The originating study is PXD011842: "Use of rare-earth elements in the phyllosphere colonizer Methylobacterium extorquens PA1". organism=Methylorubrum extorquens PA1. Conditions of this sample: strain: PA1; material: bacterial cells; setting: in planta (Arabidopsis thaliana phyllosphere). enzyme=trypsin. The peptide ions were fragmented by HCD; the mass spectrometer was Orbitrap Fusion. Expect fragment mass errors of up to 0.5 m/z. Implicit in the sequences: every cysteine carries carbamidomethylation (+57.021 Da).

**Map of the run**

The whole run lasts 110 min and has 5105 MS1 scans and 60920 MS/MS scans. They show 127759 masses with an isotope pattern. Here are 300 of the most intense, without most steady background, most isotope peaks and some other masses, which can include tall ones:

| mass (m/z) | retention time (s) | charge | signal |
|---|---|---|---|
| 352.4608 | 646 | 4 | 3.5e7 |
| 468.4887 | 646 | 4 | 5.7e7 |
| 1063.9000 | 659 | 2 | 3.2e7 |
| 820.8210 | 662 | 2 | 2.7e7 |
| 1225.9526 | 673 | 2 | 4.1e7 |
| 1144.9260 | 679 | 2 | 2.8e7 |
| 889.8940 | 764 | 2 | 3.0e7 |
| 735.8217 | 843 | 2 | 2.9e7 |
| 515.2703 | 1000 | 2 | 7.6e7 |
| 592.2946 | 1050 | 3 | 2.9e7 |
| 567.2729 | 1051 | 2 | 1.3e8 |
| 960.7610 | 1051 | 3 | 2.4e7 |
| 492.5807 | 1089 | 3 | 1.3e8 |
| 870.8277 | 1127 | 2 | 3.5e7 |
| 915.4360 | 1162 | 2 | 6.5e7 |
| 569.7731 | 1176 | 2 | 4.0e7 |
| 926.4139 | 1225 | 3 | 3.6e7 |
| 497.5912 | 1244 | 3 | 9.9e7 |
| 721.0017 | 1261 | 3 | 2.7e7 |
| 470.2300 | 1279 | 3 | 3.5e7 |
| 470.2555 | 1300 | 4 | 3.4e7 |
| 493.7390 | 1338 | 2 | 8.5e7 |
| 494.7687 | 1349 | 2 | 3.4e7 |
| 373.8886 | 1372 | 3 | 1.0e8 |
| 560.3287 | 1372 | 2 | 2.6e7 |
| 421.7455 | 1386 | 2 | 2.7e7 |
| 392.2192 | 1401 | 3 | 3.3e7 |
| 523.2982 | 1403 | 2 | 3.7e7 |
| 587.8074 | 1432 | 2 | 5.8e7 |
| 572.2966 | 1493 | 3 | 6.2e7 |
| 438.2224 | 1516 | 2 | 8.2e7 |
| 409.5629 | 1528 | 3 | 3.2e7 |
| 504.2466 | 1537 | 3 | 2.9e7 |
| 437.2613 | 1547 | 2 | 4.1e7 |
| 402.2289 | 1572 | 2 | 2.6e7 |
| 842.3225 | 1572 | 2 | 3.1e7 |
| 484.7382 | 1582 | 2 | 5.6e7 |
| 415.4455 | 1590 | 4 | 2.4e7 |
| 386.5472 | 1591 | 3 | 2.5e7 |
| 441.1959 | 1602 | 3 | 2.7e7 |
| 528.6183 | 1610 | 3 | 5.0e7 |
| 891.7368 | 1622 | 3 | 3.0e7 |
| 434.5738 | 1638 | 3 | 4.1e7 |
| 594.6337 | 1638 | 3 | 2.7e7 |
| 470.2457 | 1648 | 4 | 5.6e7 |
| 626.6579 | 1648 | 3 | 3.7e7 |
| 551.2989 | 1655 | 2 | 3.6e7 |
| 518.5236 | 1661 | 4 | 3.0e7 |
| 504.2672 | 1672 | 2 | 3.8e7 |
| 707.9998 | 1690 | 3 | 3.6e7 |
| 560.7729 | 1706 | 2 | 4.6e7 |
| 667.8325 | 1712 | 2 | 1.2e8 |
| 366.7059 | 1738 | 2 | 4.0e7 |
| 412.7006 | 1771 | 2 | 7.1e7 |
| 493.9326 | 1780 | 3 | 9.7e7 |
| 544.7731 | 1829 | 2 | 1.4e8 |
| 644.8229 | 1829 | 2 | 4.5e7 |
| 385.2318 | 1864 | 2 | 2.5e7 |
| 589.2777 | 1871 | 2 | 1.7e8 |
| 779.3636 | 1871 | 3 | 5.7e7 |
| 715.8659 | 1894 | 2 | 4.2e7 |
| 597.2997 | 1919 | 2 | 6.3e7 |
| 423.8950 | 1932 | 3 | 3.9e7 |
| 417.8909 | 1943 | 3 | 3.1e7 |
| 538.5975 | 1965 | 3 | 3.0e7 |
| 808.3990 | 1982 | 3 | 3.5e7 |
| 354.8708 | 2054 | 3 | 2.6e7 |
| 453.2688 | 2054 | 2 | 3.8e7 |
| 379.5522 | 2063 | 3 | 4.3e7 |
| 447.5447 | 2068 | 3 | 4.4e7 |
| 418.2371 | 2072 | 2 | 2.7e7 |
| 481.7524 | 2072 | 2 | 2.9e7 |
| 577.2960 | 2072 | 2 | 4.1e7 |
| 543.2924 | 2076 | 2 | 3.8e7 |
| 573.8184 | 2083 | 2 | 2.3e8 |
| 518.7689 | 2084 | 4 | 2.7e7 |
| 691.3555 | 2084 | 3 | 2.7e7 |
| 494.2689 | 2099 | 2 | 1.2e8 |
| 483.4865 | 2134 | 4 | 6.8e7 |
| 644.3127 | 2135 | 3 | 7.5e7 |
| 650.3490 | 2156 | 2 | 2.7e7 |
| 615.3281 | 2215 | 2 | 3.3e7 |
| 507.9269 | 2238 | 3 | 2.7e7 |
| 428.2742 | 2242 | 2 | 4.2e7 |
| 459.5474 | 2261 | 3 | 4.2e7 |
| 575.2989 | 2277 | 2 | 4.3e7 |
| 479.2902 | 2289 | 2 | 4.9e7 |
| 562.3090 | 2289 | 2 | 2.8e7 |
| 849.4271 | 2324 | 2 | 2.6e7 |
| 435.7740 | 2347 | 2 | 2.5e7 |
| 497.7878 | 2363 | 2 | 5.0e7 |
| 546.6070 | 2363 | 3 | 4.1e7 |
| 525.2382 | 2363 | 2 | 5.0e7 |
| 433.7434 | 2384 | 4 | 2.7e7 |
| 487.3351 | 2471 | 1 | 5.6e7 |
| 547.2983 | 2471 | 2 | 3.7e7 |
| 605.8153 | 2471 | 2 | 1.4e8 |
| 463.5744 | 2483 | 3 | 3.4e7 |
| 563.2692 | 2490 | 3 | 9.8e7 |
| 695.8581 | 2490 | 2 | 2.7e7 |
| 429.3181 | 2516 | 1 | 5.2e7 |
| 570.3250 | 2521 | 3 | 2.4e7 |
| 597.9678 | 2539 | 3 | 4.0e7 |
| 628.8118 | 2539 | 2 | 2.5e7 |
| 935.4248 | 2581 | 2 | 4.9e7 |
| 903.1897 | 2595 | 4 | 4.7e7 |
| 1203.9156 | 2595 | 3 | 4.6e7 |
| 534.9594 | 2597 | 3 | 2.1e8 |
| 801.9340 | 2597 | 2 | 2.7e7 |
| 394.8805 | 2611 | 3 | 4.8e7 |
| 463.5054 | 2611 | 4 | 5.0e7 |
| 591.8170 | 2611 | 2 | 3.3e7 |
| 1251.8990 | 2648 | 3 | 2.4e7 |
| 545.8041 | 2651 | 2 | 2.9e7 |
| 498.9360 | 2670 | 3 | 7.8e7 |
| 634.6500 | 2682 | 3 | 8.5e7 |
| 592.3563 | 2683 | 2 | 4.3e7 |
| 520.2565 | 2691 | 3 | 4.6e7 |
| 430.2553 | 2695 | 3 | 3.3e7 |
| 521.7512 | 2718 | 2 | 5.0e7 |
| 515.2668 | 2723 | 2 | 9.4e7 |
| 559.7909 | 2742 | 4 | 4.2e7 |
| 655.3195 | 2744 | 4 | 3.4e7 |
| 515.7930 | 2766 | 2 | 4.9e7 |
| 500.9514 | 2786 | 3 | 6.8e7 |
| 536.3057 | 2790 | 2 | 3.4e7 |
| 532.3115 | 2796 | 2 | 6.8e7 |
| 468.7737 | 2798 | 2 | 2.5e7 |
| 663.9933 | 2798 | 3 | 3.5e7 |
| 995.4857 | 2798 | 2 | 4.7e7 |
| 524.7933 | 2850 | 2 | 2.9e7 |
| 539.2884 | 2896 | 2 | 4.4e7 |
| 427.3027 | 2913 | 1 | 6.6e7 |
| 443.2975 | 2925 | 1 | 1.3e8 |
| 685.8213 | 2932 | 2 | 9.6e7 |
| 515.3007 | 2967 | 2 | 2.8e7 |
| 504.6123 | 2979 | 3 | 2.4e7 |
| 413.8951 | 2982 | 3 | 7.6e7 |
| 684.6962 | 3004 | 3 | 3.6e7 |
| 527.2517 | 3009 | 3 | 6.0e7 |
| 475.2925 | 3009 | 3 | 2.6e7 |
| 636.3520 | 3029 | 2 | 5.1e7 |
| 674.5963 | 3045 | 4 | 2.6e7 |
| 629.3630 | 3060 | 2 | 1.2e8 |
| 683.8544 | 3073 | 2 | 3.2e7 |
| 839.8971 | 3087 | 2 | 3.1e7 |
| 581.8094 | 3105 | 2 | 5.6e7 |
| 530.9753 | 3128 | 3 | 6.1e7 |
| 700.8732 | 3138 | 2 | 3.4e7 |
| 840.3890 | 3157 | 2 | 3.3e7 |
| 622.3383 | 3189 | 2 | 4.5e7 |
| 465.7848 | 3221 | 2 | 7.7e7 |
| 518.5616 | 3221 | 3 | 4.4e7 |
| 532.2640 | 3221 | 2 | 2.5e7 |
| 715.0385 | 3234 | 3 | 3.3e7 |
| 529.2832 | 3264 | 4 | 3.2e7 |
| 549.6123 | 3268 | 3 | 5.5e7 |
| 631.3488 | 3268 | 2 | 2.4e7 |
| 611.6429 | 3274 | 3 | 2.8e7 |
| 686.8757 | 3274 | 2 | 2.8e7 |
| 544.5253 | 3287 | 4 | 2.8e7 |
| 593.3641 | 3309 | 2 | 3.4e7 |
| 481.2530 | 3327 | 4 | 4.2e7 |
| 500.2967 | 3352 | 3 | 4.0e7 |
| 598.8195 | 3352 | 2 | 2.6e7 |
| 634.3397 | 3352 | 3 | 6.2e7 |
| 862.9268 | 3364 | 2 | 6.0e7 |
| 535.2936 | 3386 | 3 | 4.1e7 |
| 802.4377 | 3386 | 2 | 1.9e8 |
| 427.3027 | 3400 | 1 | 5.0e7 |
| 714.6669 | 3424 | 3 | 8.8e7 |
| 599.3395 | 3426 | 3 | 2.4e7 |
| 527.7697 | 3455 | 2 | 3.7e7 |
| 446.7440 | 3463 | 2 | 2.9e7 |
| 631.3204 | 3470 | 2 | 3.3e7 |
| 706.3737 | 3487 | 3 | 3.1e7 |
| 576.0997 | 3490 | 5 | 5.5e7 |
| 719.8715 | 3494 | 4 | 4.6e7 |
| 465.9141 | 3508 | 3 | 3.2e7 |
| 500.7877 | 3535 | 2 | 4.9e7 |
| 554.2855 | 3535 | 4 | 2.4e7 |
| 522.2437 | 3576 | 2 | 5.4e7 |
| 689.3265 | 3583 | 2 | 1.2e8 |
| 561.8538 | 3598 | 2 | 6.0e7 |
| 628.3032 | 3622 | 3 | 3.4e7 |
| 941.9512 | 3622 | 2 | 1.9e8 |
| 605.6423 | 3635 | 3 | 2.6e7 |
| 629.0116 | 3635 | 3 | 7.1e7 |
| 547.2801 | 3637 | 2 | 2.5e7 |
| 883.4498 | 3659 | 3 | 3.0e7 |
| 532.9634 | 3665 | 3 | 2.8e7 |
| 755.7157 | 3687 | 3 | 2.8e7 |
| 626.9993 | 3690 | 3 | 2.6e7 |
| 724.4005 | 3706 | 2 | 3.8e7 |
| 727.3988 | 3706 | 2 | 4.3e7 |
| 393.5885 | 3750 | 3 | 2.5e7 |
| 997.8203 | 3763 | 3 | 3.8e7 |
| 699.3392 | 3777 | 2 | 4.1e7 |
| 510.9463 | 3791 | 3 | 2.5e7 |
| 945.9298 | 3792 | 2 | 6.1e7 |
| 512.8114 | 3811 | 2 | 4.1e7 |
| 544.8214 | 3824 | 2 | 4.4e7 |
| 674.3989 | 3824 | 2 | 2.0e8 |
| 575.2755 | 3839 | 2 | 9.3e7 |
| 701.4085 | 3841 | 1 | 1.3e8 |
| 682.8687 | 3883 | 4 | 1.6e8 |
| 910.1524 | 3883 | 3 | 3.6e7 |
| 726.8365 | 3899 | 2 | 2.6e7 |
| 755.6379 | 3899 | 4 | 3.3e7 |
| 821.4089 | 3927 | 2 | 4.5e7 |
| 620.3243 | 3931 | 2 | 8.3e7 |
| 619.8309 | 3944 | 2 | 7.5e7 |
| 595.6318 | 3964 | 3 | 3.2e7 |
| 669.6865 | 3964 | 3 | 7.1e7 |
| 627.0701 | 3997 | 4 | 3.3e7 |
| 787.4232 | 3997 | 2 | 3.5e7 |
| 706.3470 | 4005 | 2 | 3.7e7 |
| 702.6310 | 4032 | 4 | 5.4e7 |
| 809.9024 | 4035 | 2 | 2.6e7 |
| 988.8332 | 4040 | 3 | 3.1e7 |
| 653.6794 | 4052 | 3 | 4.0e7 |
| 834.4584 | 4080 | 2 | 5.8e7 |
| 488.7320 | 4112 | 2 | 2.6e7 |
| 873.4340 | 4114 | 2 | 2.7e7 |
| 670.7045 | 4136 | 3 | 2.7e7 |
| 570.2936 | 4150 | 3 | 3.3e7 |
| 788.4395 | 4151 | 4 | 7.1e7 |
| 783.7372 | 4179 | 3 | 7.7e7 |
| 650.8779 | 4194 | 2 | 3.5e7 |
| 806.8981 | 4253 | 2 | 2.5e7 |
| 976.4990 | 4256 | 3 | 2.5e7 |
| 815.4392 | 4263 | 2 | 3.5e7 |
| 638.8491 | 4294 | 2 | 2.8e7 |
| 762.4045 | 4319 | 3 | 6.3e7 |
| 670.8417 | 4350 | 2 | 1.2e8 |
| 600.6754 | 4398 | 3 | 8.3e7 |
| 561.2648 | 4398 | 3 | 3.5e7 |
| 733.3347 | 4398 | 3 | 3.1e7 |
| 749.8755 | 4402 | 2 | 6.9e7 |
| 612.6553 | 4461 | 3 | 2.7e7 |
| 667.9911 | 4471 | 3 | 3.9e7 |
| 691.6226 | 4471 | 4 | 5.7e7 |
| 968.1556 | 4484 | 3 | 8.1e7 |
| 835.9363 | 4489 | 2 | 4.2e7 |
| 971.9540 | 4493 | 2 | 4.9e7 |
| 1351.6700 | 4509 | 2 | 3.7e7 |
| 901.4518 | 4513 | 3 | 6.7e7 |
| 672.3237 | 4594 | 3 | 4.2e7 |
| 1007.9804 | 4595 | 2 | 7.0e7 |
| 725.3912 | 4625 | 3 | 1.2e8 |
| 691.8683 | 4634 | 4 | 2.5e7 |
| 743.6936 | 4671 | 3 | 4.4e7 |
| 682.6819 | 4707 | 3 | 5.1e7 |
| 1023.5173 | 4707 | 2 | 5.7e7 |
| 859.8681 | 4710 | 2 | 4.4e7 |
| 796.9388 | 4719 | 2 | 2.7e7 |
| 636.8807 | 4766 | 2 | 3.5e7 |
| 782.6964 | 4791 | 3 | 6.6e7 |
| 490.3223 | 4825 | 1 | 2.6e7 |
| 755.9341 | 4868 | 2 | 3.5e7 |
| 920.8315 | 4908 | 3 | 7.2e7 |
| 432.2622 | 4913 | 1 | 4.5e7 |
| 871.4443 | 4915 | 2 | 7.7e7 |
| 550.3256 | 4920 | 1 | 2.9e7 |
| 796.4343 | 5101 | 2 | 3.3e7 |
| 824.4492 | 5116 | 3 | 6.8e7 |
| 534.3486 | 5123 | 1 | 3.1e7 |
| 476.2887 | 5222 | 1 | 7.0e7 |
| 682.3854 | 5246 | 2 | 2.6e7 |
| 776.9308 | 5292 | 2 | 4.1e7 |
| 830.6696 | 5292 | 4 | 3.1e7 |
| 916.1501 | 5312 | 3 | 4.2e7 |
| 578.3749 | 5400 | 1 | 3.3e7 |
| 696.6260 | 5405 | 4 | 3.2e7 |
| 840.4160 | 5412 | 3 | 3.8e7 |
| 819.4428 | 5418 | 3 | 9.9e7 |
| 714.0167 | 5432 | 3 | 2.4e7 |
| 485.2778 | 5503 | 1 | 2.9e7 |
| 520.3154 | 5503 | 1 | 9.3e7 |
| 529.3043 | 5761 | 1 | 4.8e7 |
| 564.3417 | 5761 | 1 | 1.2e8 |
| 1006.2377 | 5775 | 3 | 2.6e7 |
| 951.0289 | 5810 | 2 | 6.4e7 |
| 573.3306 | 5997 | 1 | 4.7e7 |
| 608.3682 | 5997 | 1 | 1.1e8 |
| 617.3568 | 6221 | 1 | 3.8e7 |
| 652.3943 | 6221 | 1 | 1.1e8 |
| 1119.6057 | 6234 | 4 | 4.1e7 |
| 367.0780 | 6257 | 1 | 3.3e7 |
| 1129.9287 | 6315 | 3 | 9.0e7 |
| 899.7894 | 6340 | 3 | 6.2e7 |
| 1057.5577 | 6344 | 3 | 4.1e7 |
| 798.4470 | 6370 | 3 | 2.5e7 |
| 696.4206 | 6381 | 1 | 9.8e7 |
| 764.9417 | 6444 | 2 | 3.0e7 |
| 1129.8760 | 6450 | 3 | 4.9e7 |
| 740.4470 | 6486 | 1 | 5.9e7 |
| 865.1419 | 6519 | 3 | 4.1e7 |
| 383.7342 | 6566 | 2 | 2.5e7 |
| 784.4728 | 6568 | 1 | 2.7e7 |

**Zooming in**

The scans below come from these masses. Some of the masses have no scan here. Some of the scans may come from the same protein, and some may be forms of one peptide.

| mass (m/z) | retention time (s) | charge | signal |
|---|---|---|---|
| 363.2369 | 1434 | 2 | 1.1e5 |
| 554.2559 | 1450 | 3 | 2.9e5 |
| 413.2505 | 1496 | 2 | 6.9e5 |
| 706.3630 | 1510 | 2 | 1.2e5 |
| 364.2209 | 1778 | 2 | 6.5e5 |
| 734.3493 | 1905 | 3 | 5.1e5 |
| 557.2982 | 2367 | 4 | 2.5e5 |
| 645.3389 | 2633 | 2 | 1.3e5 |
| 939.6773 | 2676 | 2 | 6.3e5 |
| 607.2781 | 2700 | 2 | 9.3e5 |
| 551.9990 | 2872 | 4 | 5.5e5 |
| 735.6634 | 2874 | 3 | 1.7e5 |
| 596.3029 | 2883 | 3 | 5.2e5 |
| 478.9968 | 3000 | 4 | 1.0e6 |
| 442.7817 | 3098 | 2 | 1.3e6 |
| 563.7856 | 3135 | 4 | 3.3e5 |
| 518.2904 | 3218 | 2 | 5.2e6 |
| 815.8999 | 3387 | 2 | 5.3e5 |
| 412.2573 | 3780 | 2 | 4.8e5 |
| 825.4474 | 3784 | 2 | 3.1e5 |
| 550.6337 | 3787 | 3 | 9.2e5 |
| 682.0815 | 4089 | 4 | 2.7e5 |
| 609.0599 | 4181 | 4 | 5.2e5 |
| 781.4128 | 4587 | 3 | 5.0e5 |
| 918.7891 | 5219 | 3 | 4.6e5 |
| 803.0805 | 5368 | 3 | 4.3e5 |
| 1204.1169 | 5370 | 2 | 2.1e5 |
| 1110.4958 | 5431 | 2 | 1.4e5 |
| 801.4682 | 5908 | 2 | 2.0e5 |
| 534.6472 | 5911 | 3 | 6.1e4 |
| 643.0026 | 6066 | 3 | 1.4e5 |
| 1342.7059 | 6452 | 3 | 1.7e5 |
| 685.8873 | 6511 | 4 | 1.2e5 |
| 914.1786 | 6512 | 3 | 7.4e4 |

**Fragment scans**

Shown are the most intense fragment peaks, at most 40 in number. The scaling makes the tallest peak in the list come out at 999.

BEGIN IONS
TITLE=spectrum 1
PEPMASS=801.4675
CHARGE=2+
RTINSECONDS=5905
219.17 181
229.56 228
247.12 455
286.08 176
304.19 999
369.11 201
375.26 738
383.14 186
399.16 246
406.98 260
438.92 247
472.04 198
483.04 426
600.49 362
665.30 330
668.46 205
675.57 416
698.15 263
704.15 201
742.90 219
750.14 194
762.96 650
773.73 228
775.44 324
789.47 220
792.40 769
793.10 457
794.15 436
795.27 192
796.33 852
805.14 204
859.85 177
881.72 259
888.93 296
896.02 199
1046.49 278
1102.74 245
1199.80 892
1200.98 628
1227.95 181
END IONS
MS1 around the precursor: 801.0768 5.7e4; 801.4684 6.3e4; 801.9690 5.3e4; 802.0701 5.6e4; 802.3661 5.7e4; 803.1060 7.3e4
Plausible peptides:
* VFGVPTILTSVIAER (prob. 0.99)
Interpreted peaks:
  304.19 y2 or b3
  1199.80 y11
  792.40 precursor-H2O^2
  375.26 y3
  1200.98 y11 iso1
  247.12 b2
  600.49 y11^2
  775.44 y7
  1102.74 y10
  219.17 a2
  286.08 b3-H2O or y2-H2O

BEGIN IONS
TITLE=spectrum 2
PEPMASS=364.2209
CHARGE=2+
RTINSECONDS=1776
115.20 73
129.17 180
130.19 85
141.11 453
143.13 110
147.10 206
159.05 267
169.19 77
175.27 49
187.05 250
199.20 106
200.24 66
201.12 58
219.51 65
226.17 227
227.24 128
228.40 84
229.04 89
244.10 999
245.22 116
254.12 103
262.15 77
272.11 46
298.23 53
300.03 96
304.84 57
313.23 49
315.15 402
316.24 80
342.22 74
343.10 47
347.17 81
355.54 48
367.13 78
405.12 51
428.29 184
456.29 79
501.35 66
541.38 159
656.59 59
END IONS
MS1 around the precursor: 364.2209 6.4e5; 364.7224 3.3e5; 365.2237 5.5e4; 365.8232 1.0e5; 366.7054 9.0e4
Plausible peptides:
* ADLLAPK (prob. 0.99)
Interpreted peaks:
  244.10 y2
  315.15 y3
  159.05 a2
  187.05 b2
  226.17 y2-H2O
  147.10 y1
  428.29 y4
  129.17 y1-H2O
  541.38 y5
  300.03 b3
  456.29 a5
  298.23 y3-NH3
  272.11 a3

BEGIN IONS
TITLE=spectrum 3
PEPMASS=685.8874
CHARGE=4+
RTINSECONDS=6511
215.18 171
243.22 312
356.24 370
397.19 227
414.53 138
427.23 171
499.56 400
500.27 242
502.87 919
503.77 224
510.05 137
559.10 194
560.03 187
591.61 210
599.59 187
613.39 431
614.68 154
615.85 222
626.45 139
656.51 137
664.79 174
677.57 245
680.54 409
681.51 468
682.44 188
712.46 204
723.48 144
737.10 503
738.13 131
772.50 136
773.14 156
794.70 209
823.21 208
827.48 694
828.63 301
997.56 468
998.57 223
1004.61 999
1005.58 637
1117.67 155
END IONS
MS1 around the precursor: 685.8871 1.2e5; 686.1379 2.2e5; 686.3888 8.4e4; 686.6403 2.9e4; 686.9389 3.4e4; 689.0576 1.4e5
Plausible peptides:
* RLDDLVDLGVTAIELLPLADFKGTR (prob. 0.99)
Interpreted peaks:
  1004.61 y9
  502.87 y9^2
  827.48 b7
  1005.58 y9 iso1
  737.10 y13^2
  997.56 b9
  681.51 precursor-H2O^4
  613.39 b5
  680.54 y12^2
  499.56 b9^2
  828.63 b7 iso1
  500.27 b4
  998.57 b9 iso1
  615.85 y11^2
  823.21 y15^2
  712.46 b6
  599.59 b11^2
  1117.67 y10
  723.48 y6
  414.53 b7^2
  772.50 y14^2

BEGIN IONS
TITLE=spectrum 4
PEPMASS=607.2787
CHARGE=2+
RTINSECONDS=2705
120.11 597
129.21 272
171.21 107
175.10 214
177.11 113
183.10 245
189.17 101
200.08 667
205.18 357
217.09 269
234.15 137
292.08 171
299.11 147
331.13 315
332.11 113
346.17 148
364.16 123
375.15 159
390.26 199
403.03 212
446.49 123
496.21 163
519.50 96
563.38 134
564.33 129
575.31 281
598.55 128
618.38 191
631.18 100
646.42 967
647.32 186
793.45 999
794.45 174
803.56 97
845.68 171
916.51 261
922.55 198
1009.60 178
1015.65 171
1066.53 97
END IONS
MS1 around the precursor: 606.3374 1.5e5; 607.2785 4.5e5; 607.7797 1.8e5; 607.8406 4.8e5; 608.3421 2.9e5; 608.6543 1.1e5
Plausible peptides:
* FGSEFAEDGVR (prob. 0.99)
Interpreted peaks:
  793.45 y7
  646.42 y6
  205.18 b2
  331.13 y3
  575.31 y5
  175.10 y1
  403.03 b4-H2O
  922.55 y8
  647.32 y6 iso1
  1009.60 y9
  794.45 y7 iso1
  292.08 b3
  598.55 precursor-H2O^2
  446.49 y4
  177.11 a2
  1066.53 y10

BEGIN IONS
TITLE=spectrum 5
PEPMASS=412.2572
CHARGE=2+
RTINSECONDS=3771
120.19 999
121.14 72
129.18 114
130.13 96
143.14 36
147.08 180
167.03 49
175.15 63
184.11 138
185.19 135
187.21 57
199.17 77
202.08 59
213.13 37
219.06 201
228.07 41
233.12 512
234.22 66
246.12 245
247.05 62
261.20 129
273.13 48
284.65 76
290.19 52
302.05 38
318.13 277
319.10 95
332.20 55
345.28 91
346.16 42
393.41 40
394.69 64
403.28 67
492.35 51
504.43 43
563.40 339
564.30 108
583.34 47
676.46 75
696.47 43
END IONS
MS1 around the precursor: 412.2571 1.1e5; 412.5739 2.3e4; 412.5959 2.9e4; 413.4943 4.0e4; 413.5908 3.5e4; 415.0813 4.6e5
Plausible peptides:
* FLAFVVK (prob. 0.99)
Interpreted peaks:
  233.12 a2
  563.40 y5
  246.12 y2
  147.08 y1
  261.20 b2
  129.18 y1-H2O
  564.30 y5 iso1
  345.28 y3
  676.46 y6
  403.28 precursor-H2O^2
  332.20 b3
  492.35 y4

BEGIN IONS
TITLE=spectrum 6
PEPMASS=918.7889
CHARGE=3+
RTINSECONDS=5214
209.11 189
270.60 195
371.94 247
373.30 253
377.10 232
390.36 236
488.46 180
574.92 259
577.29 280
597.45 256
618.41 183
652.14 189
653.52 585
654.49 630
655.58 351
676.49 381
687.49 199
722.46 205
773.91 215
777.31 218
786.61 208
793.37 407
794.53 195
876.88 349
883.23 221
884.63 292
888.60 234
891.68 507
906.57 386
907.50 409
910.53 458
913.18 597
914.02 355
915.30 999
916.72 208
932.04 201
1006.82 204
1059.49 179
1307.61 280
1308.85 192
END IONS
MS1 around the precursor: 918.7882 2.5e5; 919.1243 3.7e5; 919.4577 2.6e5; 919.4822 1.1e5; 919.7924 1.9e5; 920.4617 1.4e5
Plausible peptides:
* AHEAEIAAIVGNEAAPTFANTVAAMER (prob. 0.90)
Interpreted peaks:
  654.49 y12^2
  913.18 precursor-H2O^3
  653.52 b13^2
  891.68 y8
  793.37 b8
  906.57 b9
  676.49 y6
  1307.61 y12
  577.29 y5
  777.31 y7
  722.46 b7
  794.53 b8 iso1
  209.11 b2

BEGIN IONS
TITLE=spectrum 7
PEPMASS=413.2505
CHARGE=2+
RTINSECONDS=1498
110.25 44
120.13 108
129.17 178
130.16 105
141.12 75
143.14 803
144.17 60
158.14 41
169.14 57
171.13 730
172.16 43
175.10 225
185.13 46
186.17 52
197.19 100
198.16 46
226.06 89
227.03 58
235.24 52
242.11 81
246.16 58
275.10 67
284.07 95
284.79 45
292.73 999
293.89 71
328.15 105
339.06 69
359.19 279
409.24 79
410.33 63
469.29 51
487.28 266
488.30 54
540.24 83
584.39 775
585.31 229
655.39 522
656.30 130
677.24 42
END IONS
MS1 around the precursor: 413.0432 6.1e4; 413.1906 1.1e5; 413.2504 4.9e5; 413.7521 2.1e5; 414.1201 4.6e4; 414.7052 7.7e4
Plausible peptides:
* AVAPQLAR (prob. 0.99)
Interpreted peaks:
  292.73 y5^2
  143.14 a2
  584.39 y5
  171.13 b2
  655.39 y6
  359.19 y3
  487.28 y4
  585.31 y5 iso1
  175.10 y1
  656.30 y6 iso1
  328.15 y6^2
  242.11 b3
  339.06 b4
  246.16 y2
  488.30 y4 iso1
  469.29 y4-H2O
  158.14 y1-NH3

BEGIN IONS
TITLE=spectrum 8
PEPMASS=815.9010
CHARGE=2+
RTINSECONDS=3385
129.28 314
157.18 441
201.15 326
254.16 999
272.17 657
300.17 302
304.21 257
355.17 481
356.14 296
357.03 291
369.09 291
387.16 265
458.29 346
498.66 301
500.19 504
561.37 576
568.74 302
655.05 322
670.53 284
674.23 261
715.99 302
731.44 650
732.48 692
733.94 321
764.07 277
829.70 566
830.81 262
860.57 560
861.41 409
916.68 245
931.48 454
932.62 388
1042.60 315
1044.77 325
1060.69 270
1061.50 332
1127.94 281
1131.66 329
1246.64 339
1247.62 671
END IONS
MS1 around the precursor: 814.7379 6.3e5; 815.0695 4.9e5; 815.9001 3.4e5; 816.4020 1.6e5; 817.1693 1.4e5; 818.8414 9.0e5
Plausible peptides:
* LSAIDAEAEGLGAEER (prob. 0.99)
Interpreted peaks:
  254.16 b3-H2O
  272.17 b3
  731.44 y7
  561.37 y5
  860.57 y8
  500.19 b5
  931.48 y9
  157.18 y1-H2O
  1246.64 y12
  1131.66 y11
  201.15 b2
  715.99 y14^2
  1060.69 y10
  674.23 y6
  304.21 y2

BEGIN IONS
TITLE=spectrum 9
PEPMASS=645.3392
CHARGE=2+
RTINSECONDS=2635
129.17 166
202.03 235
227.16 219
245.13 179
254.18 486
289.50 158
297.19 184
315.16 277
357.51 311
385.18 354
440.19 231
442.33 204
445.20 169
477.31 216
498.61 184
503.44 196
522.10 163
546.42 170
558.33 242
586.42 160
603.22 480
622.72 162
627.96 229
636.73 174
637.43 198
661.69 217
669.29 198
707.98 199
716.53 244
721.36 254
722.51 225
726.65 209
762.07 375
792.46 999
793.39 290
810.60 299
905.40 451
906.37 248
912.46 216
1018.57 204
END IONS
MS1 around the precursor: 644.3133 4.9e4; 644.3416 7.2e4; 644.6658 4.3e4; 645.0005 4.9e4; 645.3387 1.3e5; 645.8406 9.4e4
Plausible peptides:
* ASLIIAEDSGGTR (prob. 0.90)
Interpreted peaks:
  792.46 y8
  254.18 b3-H2O
  905.40 y9
  385.18 b4
  793.39 y8 iso1
  315.16 y3-H2O
  721.36 y7
  906.37 y9 iso1
  477.31 y5
  1018.57 y10

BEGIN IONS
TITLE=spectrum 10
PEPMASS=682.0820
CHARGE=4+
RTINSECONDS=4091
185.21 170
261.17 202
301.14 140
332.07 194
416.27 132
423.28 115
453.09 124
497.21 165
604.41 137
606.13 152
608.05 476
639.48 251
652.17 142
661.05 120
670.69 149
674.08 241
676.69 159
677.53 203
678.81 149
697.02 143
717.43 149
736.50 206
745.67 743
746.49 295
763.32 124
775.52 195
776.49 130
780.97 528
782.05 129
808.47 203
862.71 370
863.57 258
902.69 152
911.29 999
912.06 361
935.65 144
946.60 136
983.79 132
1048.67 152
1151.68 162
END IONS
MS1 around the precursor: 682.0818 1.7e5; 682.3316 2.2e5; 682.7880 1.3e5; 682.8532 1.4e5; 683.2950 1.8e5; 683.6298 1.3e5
Plausible peptides:
* NWGYDGVLPYAPDSAYGRPDDLKR (prob. 0.90)
Interpreted peaks:
  911.29 y16^2
  745.67 y13^2
  780.97 y14^2
  608.05 y16^3
  862.71 y15^2
  639.48 y11^2 or y17-H2O^3
  677.53 precursor-H2O^4
  697.02 y12^2
  301.14 b2
  416.27 y3

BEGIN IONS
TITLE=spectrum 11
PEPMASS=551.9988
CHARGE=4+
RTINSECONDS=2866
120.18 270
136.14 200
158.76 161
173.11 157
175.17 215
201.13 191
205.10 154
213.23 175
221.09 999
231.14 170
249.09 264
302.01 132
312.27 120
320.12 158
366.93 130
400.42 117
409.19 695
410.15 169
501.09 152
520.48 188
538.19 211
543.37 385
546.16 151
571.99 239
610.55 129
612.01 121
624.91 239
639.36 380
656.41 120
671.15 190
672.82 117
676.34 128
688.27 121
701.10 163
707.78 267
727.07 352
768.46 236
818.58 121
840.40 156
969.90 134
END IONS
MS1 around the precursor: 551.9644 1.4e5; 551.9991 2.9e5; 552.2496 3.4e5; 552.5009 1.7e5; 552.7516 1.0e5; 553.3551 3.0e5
Plausible peptides:
* TFEDSKIDWDEAETEPHR (prob. 0.90)
Interpreted peaks:
  221.09 a2
  409.19 y3
  639.36 y5
  120.18 imm. F
  249.09 b2
  768.46 y6
  175.17 y1
  538.19 y4
  231.14 b2-H2O
  410.15 y3 iso1
  205.10 y3^2
  969.90 y16-H2O^2
  312.27 y2

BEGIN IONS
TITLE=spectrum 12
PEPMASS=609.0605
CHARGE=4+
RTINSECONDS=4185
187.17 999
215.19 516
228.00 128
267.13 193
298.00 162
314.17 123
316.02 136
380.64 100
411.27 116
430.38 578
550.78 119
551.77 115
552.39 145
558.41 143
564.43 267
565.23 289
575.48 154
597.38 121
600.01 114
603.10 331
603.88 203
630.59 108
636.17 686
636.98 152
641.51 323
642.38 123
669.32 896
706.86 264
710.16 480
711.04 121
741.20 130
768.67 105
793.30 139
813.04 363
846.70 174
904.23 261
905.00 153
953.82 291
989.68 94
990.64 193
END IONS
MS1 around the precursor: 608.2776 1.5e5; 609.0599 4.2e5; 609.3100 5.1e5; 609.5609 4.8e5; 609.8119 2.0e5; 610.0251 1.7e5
Plausible peptides:
* DVTLVVDGTDHPIPDVGEGWRR (prob. 0.90)
Interpreted peaks:
  187.17 a2
  669.32 y18^3
  636.17 y17^3
  430.38 y7^2
  215.19 b2
  710.16 y12^2
  603.10 y16^3
  641.51 y11^2
  953.82 y17^2
  706.86 y19^3
  904.23 y16^2
  846.70 y15^2
  316.02 b3
  314.17 y2-NH3 or b6^2
  411.27 b4-H2O

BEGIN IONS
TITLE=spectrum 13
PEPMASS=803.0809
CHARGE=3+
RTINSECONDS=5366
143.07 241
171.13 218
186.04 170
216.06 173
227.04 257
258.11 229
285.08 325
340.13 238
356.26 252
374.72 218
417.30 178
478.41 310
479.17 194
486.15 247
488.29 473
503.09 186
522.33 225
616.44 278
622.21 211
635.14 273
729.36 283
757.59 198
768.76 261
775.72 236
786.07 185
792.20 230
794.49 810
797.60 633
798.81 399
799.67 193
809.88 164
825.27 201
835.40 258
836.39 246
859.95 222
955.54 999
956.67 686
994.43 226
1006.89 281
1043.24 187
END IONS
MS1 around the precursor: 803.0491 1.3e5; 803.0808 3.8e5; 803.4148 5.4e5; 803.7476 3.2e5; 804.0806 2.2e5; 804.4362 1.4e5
Plausible peptides:
* VANVFFNLTGSNTSPELQAIER (prob. 0.90)
Interpreted peaks:
  955.54 y8
  956.67 y8 iso1
  488.29 y4
  285.08 b3
  478.41 y8^2
  729.36 y6
  616.44 y5
  143.07 a2 or b3^2
  775.72 b15^2
  171.13 b2
  417.30 y3

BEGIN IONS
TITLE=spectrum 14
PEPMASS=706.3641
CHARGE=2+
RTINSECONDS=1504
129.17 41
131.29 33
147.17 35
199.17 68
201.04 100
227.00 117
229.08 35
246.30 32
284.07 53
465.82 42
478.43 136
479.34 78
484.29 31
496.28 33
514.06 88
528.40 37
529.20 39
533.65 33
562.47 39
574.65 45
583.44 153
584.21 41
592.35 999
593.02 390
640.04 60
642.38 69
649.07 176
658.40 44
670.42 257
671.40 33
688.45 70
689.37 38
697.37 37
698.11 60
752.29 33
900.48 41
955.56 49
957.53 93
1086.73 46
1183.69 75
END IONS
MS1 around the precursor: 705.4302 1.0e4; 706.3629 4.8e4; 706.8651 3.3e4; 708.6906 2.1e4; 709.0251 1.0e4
Plausible peptides:
* DLPEGTEPGRGGVK (prob. 0.99)
Interpreted peaks:
  592.35 y12^2
  670.42 y7
  649.07 y13^2
  583.44 y12-H2O^2
  201.04 a2
  957.53 y10
  1183.69 y12
  129.17 y1-H2O
  900.48 y9
  697.37 precursor-H2O^2
  147.17 y1
  671.40 y7 iso1
  246.30 y2
  484.29 a5

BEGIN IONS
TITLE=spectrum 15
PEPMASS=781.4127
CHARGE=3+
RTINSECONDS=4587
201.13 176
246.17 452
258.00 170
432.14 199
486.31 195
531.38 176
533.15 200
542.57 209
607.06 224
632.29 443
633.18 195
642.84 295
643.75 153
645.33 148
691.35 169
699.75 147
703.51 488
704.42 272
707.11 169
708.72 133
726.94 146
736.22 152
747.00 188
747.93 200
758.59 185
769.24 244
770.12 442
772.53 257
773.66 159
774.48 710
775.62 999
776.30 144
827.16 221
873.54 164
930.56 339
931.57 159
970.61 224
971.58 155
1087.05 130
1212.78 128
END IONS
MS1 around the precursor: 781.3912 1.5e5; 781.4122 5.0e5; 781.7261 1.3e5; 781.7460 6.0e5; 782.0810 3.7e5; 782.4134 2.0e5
Plausible peptides:
* LSEALKAADALEAEGVAATVADAR (prob. 0.99)
Interpreted peaks:
  775.62 precursor-H2O^3
  774.48 y8
  703.51 y7
  246.17 y2
  632.29 y6
  930.56 y10
  704.42 y7 iso1
  970.61 b10
  607.06 b12^2
  542.57 b11^2
  432.14 y4
  633.18 y6 iso1
  531.38 y5
  201.13 b2
  707.11 b14^2
  873.54 y9
  931.57 y10 iso1
  1212.78 b12

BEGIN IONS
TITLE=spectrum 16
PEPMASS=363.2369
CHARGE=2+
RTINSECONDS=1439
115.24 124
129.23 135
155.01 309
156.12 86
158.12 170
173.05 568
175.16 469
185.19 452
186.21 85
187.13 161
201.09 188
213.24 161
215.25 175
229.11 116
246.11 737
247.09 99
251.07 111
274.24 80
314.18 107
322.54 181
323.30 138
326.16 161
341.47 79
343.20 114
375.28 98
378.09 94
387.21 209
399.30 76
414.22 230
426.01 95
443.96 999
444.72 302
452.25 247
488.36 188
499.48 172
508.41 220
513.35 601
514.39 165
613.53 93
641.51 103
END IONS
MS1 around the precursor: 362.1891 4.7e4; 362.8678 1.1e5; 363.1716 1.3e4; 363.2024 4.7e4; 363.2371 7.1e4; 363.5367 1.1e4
Plausible peptides:
* LVVAPAR (prob. 0.90)
Interpreted peaks:
  246.11 y2
  513.35 y5
  175.16 y1
  185.19 a2
  414.22 y4
  158.12 y1-NH3
  514.39 y5 iso1
  213.24 b2
  326.16 y3-NH3
  229.11 y2-NH3
  343.20 y3

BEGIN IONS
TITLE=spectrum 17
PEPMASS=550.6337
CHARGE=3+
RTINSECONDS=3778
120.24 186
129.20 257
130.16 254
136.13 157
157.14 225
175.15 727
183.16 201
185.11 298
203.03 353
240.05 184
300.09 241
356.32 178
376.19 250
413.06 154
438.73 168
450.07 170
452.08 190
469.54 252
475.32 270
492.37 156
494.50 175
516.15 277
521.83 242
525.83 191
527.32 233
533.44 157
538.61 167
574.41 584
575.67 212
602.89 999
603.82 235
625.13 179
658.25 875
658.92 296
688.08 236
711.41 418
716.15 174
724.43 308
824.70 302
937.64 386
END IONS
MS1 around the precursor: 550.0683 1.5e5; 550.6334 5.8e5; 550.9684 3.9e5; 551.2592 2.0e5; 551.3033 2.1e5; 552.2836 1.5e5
Plausible peptides:
* DSDQGPILLHVVTQK (prob. 0.99)
Interpreted peaks:
  602.89 y11^2
  175.15 a2
  574.41 y5
  711.41 y6
  937.64 y8
  203.03 b2
  724.43 y13^2
  824.70 y7
  185.11 b2-H2O
  475.32 y4
  469.54 y8^2
  376.19 y3
  300.09 b3-H2O
  525.83 y9^2
  356.32 y6^2
  413.06 y7^2

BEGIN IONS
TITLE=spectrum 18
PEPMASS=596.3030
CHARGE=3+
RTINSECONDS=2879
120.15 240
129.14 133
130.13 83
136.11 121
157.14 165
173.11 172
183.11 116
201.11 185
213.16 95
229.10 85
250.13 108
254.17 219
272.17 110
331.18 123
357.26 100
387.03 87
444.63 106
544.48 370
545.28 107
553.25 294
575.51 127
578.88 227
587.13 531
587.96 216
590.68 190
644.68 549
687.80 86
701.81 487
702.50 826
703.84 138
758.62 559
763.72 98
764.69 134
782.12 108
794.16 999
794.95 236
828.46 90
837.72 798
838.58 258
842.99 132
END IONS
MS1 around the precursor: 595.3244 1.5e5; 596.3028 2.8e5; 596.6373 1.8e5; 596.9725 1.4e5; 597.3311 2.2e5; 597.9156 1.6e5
Against scan 8, the neutral mass is about 156.10 Da heavier. Shared peaks include that scan's b2 and b3. Moved by the same mass, divided by the ion's charge: that scan's y14^2 to 794.16 (y15^2 here).
Plausible peptides:
* LSAIDAEAEGLGAEERR (prob. 0.99)
Interpreted peaks:
  794.16 y15^2
  837.72 y16^2
  758.62 y14^2
  644.68 y12^2
  701.81 y13^2
  544.48 y10^2
  254.17 b3-H2O
  201.11 b2
  173.11 a2
  157.14 y1-H2O
  331.18 y2
  183.11 b2-H2O
  272.17 b3
  444.63 y8^2
  357.26 a4 or y10-H2O^3

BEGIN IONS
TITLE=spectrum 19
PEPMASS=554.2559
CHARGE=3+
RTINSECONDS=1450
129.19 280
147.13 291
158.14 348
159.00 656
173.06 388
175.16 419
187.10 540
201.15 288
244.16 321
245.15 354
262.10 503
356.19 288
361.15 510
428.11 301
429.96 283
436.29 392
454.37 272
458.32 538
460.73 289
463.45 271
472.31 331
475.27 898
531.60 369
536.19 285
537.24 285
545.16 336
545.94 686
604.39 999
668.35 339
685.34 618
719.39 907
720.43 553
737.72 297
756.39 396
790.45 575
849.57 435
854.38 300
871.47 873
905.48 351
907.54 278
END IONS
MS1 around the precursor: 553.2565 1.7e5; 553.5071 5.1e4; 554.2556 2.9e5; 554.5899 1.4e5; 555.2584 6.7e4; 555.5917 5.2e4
Plausible peptides:
* ADDRLNADADENVSR (prob. 0.99)
Interpreted peaks:
  604.39 y5
  719.39 y6
  475.27 y4
  871.47 b8
  545.94 y10^2
  685.34 b6
  790.45 y7
  720.43 y6 iso1
  187.10 b2
  458.32 b4
  361.15 y3
  262.10 y2
  175.16 y1
  756.39 b7
  436.29 b8^2
  905.48 y8
  668.35 b6-NH3
  737.72 y13^2
  454.37 y12^3

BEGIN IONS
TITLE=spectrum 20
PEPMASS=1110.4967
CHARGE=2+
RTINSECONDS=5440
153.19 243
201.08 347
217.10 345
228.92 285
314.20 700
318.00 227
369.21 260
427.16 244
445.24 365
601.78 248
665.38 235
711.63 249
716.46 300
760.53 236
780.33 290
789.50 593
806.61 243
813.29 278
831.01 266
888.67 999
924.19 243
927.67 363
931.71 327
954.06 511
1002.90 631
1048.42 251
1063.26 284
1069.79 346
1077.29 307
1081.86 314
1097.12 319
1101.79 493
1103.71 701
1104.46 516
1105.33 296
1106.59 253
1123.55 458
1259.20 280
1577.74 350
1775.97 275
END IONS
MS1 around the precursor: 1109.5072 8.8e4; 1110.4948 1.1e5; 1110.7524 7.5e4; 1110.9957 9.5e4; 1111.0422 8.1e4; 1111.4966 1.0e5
Plausible peptides:
* TDPMPTPDELAEYYSTAYR (prob. 0.90)
Interpreted peaks:
  888.67 y15^2
  314.20 b3
  1002.90 y17^2
  789.50 y13^2
  954.06 y16^2
  1101.79 precursor-H2O^2
  1123.55 y9
  445.24 b4
  1577.74 y13
  217.10 b2
  780.33 y13-H2O^2
  1775.97 y15
  831.01 y14-H2O^2
  1106.59 y9-NH3
  427.16 b4-H2O
  760.53 y6

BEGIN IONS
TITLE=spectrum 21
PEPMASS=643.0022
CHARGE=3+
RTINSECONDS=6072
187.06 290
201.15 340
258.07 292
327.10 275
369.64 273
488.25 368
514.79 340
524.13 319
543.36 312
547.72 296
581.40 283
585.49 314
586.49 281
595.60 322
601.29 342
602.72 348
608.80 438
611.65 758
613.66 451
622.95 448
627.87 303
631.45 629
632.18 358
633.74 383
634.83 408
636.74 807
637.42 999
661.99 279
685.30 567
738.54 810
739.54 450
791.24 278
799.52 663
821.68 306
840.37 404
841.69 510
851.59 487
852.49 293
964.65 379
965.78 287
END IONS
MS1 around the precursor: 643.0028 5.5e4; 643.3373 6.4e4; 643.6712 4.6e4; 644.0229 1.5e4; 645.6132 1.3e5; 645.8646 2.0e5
Plausible peptides:
* ESIDNFDAALIHLLAER (prob. 0.99)
Interpreted peaks:
  637.42 precursor-H2O^3
  738.54 y6
  611.65 y11^2
  799.52 y14^2
  685.30 y12^2
  851.59 y7
  739.54 y6 iso1
  964.65 y8
  488.25 y4
  601.29 y5
  595.60 b11^2
  852.49 y7 iso1
  965.78 y8 iso1
  369.64 y10^3 or y6^2

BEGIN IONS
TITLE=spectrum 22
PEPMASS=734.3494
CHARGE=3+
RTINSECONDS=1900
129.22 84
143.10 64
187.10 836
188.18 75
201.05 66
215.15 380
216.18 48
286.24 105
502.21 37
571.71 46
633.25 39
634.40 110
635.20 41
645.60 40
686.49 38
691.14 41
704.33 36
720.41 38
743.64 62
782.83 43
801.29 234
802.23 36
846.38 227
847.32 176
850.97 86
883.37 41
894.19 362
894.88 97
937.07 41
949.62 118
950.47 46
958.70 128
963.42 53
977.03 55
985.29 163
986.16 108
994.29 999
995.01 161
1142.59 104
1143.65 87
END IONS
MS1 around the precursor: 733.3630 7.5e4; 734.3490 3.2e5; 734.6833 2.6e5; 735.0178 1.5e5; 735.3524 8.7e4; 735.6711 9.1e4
Plausible peptides:
* TIAESVDQNTPAKPDTERND (prob. 0.99)
Interpreted peaks:
  994.29 y18^2
  187.10 a2
  215.15 b2
  894.19 y16^2
  801.29 y14^2
  846.38 y7
  958.70 y17^2
  949.62 y17-H2O^2
  634.40 y5
  286.24 b3
  1142.59 y10
  1143.65 y10 iso1
  743.64 y13^2
  571.71 y10^2
  635.20 y5 iso1
  502.21 b5

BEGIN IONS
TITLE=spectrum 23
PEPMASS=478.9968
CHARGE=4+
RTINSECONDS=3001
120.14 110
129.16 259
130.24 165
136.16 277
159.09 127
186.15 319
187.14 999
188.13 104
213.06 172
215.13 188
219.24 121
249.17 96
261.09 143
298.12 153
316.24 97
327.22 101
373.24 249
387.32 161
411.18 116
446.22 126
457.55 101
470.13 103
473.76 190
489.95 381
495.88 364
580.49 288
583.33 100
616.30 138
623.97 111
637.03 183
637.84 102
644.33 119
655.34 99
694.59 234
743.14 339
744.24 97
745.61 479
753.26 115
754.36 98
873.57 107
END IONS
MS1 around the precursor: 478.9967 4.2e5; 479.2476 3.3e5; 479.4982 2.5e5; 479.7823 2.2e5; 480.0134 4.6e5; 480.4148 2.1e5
Plausible peptides:
* TLTLPDLYQDHDKPEK (prob. 0.99)
Interpreted peaks:
  187.14 a2
  495.88 y12^3
  743.14 y12^2
  580.49 y9^2
  136.16 imm. Y
  129.16 y1-H2O
  373.24 y3
  694.59 y11^2
  215.13 b2
  637.03 y10^2
  387.32 y9^3
  298.12 b3-H2O
  616.30 y5
  411.18 b4-H2O
  753.26 y6
  316.24 b3

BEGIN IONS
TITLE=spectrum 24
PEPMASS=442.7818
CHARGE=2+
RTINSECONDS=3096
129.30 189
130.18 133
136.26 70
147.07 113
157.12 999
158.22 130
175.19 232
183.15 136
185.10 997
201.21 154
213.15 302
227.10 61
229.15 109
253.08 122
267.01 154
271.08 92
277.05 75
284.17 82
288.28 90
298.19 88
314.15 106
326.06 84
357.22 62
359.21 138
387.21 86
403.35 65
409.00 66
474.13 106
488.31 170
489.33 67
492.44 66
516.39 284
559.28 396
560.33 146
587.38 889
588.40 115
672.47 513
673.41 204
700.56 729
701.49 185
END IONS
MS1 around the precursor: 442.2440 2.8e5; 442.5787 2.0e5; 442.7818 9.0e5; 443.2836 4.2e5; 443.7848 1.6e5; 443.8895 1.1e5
Plausible peptides:
* AIIAEIVR (prob. 0.95)
Interpreted peaks:
  157.12 a2
  185.10 b2
  587.38 y5
  700.56 y6
  516.39 y4
  175.19 y1
  701.49 y6 iso1
  588.40 y5 iso1
  298.19 b3
  387.21 y3

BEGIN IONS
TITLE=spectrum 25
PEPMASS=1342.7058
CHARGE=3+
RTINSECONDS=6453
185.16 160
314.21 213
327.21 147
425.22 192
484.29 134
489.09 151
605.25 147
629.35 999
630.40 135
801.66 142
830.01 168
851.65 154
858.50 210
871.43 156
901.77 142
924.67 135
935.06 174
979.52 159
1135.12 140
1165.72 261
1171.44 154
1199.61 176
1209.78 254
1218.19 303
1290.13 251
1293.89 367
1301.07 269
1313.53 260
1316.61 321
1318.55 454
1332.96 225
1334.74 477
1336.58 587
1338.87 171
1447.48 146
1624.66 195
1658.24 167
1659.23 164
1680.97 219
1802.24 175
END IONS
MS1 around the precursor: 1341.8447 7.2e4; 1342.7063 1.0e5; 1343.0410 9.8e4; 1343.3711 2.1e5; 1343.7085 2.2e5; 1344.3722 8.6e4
Plausible peptides:
* LAELGTQFSQNVLADERDFVLPLNGEADLAGLPPFLR (prob. 0.60)
Interpreted peaks:
  629.35 y5
  1336.58 b24^2
  1313.53 y24^2
  314.21 b3
  185.16 b2
  1171.44 b11-H2O
  630.40 y5 iso1
  484.29 b5

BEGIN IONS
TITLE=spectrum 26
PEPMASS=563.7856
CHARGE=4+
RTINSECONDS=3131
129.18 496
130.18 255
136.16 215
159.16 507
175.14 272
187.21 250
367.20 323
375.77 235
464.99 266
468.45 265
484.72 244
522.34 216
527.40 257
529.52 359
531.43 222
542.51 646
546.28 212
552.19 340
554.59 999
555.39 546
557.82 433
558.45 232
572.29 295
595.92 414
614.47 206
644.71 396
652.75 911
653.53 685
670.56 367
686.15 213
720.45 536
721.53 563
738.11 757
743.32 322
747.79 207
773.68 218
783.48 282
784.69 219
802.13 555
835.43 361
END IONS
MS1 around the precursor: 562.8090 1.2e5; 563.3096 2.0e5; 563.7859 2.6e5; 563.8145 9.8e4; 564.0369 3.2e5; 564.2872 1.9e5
Plausible peptides:
* HQTPWGAGINFDGKESGPVVR (prob. 0.99)
Interpreted peaks:
  652.75 y12^2
  738.11 y14^2
  802.13 y16^2
  159.16 imm. W
  595.92 y11^2
  835.43 b8
  367.20 b3
  743.32 y7
  175.14 y1
  464.99 y9^2
  527.40 y5
  187.21 y3^2
  773.68 y15^2
  522.34 y10^2
  614.47 y6

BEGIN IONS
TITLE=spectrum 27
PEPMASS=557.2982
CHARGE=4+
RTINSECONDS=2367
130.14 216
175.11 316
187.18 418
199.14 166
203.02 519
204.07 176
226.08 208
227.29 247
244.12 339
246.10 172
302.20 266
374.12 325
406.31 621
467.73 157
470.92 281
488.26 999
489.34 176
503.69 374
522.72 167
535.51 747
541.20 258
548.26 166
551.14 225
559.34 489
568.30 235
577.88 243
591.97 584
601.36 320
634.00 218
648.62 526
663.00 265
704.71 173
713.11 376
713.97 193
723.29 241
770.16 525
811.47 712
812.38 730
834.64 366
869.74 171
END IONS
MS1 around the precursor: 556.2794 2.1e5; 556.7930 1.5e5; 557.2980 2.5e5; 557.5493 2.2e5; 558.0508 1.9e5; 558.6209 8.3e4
Plausible peptides:
* TLPDRHVHLILENEANQAR (prob. 0.99)
Interpreted peaks:
  488.26 y4
  535.51 b9^2
  591.97 b10^2
  648.62 b11^2
  770.16 b13^2
  559.34 y5
  187.18 a2
  713.11 b12^2
  834.64 b14^2
  374.12 y3
  175.11 y1
  541.20 y5-H2O
  489.34 y4 iso1
  704.71 y12^2
  246.10 y2
  522.72 y9^2

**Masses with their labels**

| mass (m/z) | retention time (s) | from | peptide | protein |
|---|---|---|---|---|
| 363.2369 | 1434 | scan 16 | LVVAPAR | Cyclic di-GMP-binding protein (A0AAX3WKN9) |
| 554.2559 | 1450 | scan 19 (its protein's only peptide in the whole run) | ADDRLNADADENVSR | Addiction module toxin RelE (B7KUD9) (rests on one peptide) |
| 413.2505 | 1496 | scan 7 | AVAPQLAR | Peptidase M3 (A0A1S1P7Z5) |
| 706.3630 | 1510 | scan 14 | DLPEGTEPGRGGVK | Peptidase M3 (A0A1S1P7Z5) |
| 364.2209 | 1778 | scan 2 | ADLLAPK | Class I SAM-dependent methyltransferase (A0AAX3WLL0) |
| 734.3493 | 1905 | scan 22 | TIAESVDQNTPAKPDTERND | chorismate mutase (A0A1S1P272) |
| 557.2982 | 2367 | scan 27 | TLPDRHVHLILENEANQAR | Malto-oligosyltrehalose trehalohydrolase (A0A2N9AQW4) |
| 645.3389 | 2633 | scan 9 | ASLIIAEDSGGTR | Cyclic di-GMP-binding protein (A0AAX3WKN9) |
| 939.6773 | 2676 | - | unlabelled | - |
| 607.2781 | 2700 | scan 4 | FGSEFAEDGVR | Malto-oligosyltrehalose trehalohydrolase (A0A2N9AQW4) |
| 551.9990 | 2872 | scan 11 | TFEDSKIDWDEAETEPHR | Malto-oligosyltrehalose trehalohydrolase (A0A2N9AQW4) |
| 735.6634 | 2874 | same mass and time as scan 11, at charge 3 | TFEDSKIDWDEAETEPHR | Malto-oligosyltrehalose trehalohydrolase (A0A2N9AQW4) |
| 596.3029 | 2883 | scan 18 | LSAIDAEAEGLGAEERR | Peptidase M3 (A0A1S1P7Z5) |
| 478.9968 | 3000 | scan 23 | TLTLPDLYQDHDKPEK | a variant or close relative of dxs |
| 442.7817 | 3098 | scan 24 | AIIAEIVR | Peptidase M3 (A0A1S1P7Z5) |
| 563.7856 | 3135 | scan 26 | HQTPWGAGINFDGKESGPVVR | Malto-oligosyltrehalose trehalohydrolase (A0A2N9AQW4) |
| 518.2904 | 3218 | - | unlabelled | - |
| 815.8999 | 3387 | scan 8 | LSAIDAEAEGLGAEER | Peptidase M3 (A0A1S1P7Z5) |
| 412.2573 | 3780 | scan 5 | FLAFVVK | chorismate mutase (A0A1S1P272) |
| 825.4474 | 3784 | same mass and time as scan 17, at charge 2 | DSDQGPILLHVVTQK | dxs |
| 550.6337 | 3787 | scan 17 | DSDQGPILLHVVTQK | dxs |
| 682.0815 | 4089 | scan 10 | NWGYDGVLPYAPDSAYGRPDDLKR | a variant or close relative of Malto-oligosyltrehalose trehalohydrolase (A0A2N9AQW4) |
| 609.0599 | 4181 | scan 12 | DVTLVVDGTDHPIPDVGEGWRR | Malto-oligosyltrehalose trehalohydrolase (A0A2N9AQW4) |
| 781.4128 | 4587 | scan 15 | LSEALKAADALEAEGVAATVADAR | dxs |
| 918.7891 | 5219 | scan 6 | AHEAEIAAIVGNEAAPTFANTVAAMER | Peptidase M3 (A0A1S1P7Z5) |
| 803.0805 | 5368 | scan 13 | VANVFFNLTGSNTSPELQAIER | Peptidase M3 (A0A1S1P7Z5) |
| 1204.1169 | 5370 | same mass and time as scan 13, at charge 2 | VANVFFNLTGSNTSPELQAIER | Peptidase M3 (A0A1S1P7Z5) |
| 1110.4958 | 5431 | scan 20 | TDPMPTPDELAEYYSTAYR | Class I SAM-dependent methyltransferase (A0AAX3WLL0) |
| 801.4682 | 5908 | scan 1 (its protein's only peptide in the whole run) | VFGVPTILTSVIAER | Hydrolase (A0AAX3WMH4) (rests on one peptide) |
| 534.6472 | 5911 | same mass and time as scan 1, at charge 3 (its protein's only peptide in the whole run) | VFGVPTILTSVIAER | Hydrolase (A0AAX3WMH4) (rests on one peptide) |
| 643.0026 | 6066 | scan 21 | ESIDNFDAALIHLLAER | chorismate mutase (A0A1S1P272) |
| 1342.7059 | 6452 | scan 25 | LAELGTQFSQNVLADERDFVLPLNGEADLAGLPPFLR (uncertain) | Peptidase M3 (A0A1S1P7Z5), if the peptide is right |
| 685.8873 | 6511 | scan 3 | RLDDLVDLGVTAIELLPLADFKGTR | Malto-oligosyltrehalose trehalohydrolase (A0A2N9AQW4) |
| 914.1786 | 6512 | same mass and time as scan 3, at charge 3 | RLDDLVDLGVTAIELLPLADFKGTR | Malto-oligosyltrehalose trehalohydrolase (A0A2N9AQW4) |

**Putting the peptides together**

- Scans 2 and 20: 2 peptides of Class I SAM-dependent methyltransferase (KEC54_08535, A0AAX3WLL0, Methylorubrum extorquens). These scans cover residues 60-78 and 105-111 of its 323 residues.
- Scans 3, 4, 10, 11, 12, 26 and 27: 7 peptides of Malto-oligosyltrehalose trehalohydrolase (TK0001_3087, A0A2N9AQW4, Methylorubrum extorquens) or of its close relatives.
- Scans 5, 21 and 22: 3 peptides of chorismate mutase (BK022_20690, A0A1S1P272, Methylorubrum extorquens). These scans cover residues 18-34, 82-88 and 96-115 of its 115 residues.
- Scans 6, 7, 8, 13, 14, 18 and 24: 7 peptides of Peptidase M3 (BK022_06555, A0A1S1P7Z5, Methylorubrum extorquens). These scans cover residues 8-21, 57-83, 91-120, 135-151 and 277-284 of its 699 residues. Scan 25 may belong here too.
- Scans 9 and 16: 2 peptides of Cyclic di-GMP-binding protein (KEC54_07850, A0AAX3WKN9, Methylorubrum extorquens). These scans cover residues 601-607 and 758-770 of its 879 residues.
- Scans 15, 17 and 23: 3 peptides of 1-deoxy-D-xylulose-5-phosphate synthase (dxs, A0A2N9ATQ0, Methylorubrum extorquens) or of its close relatives.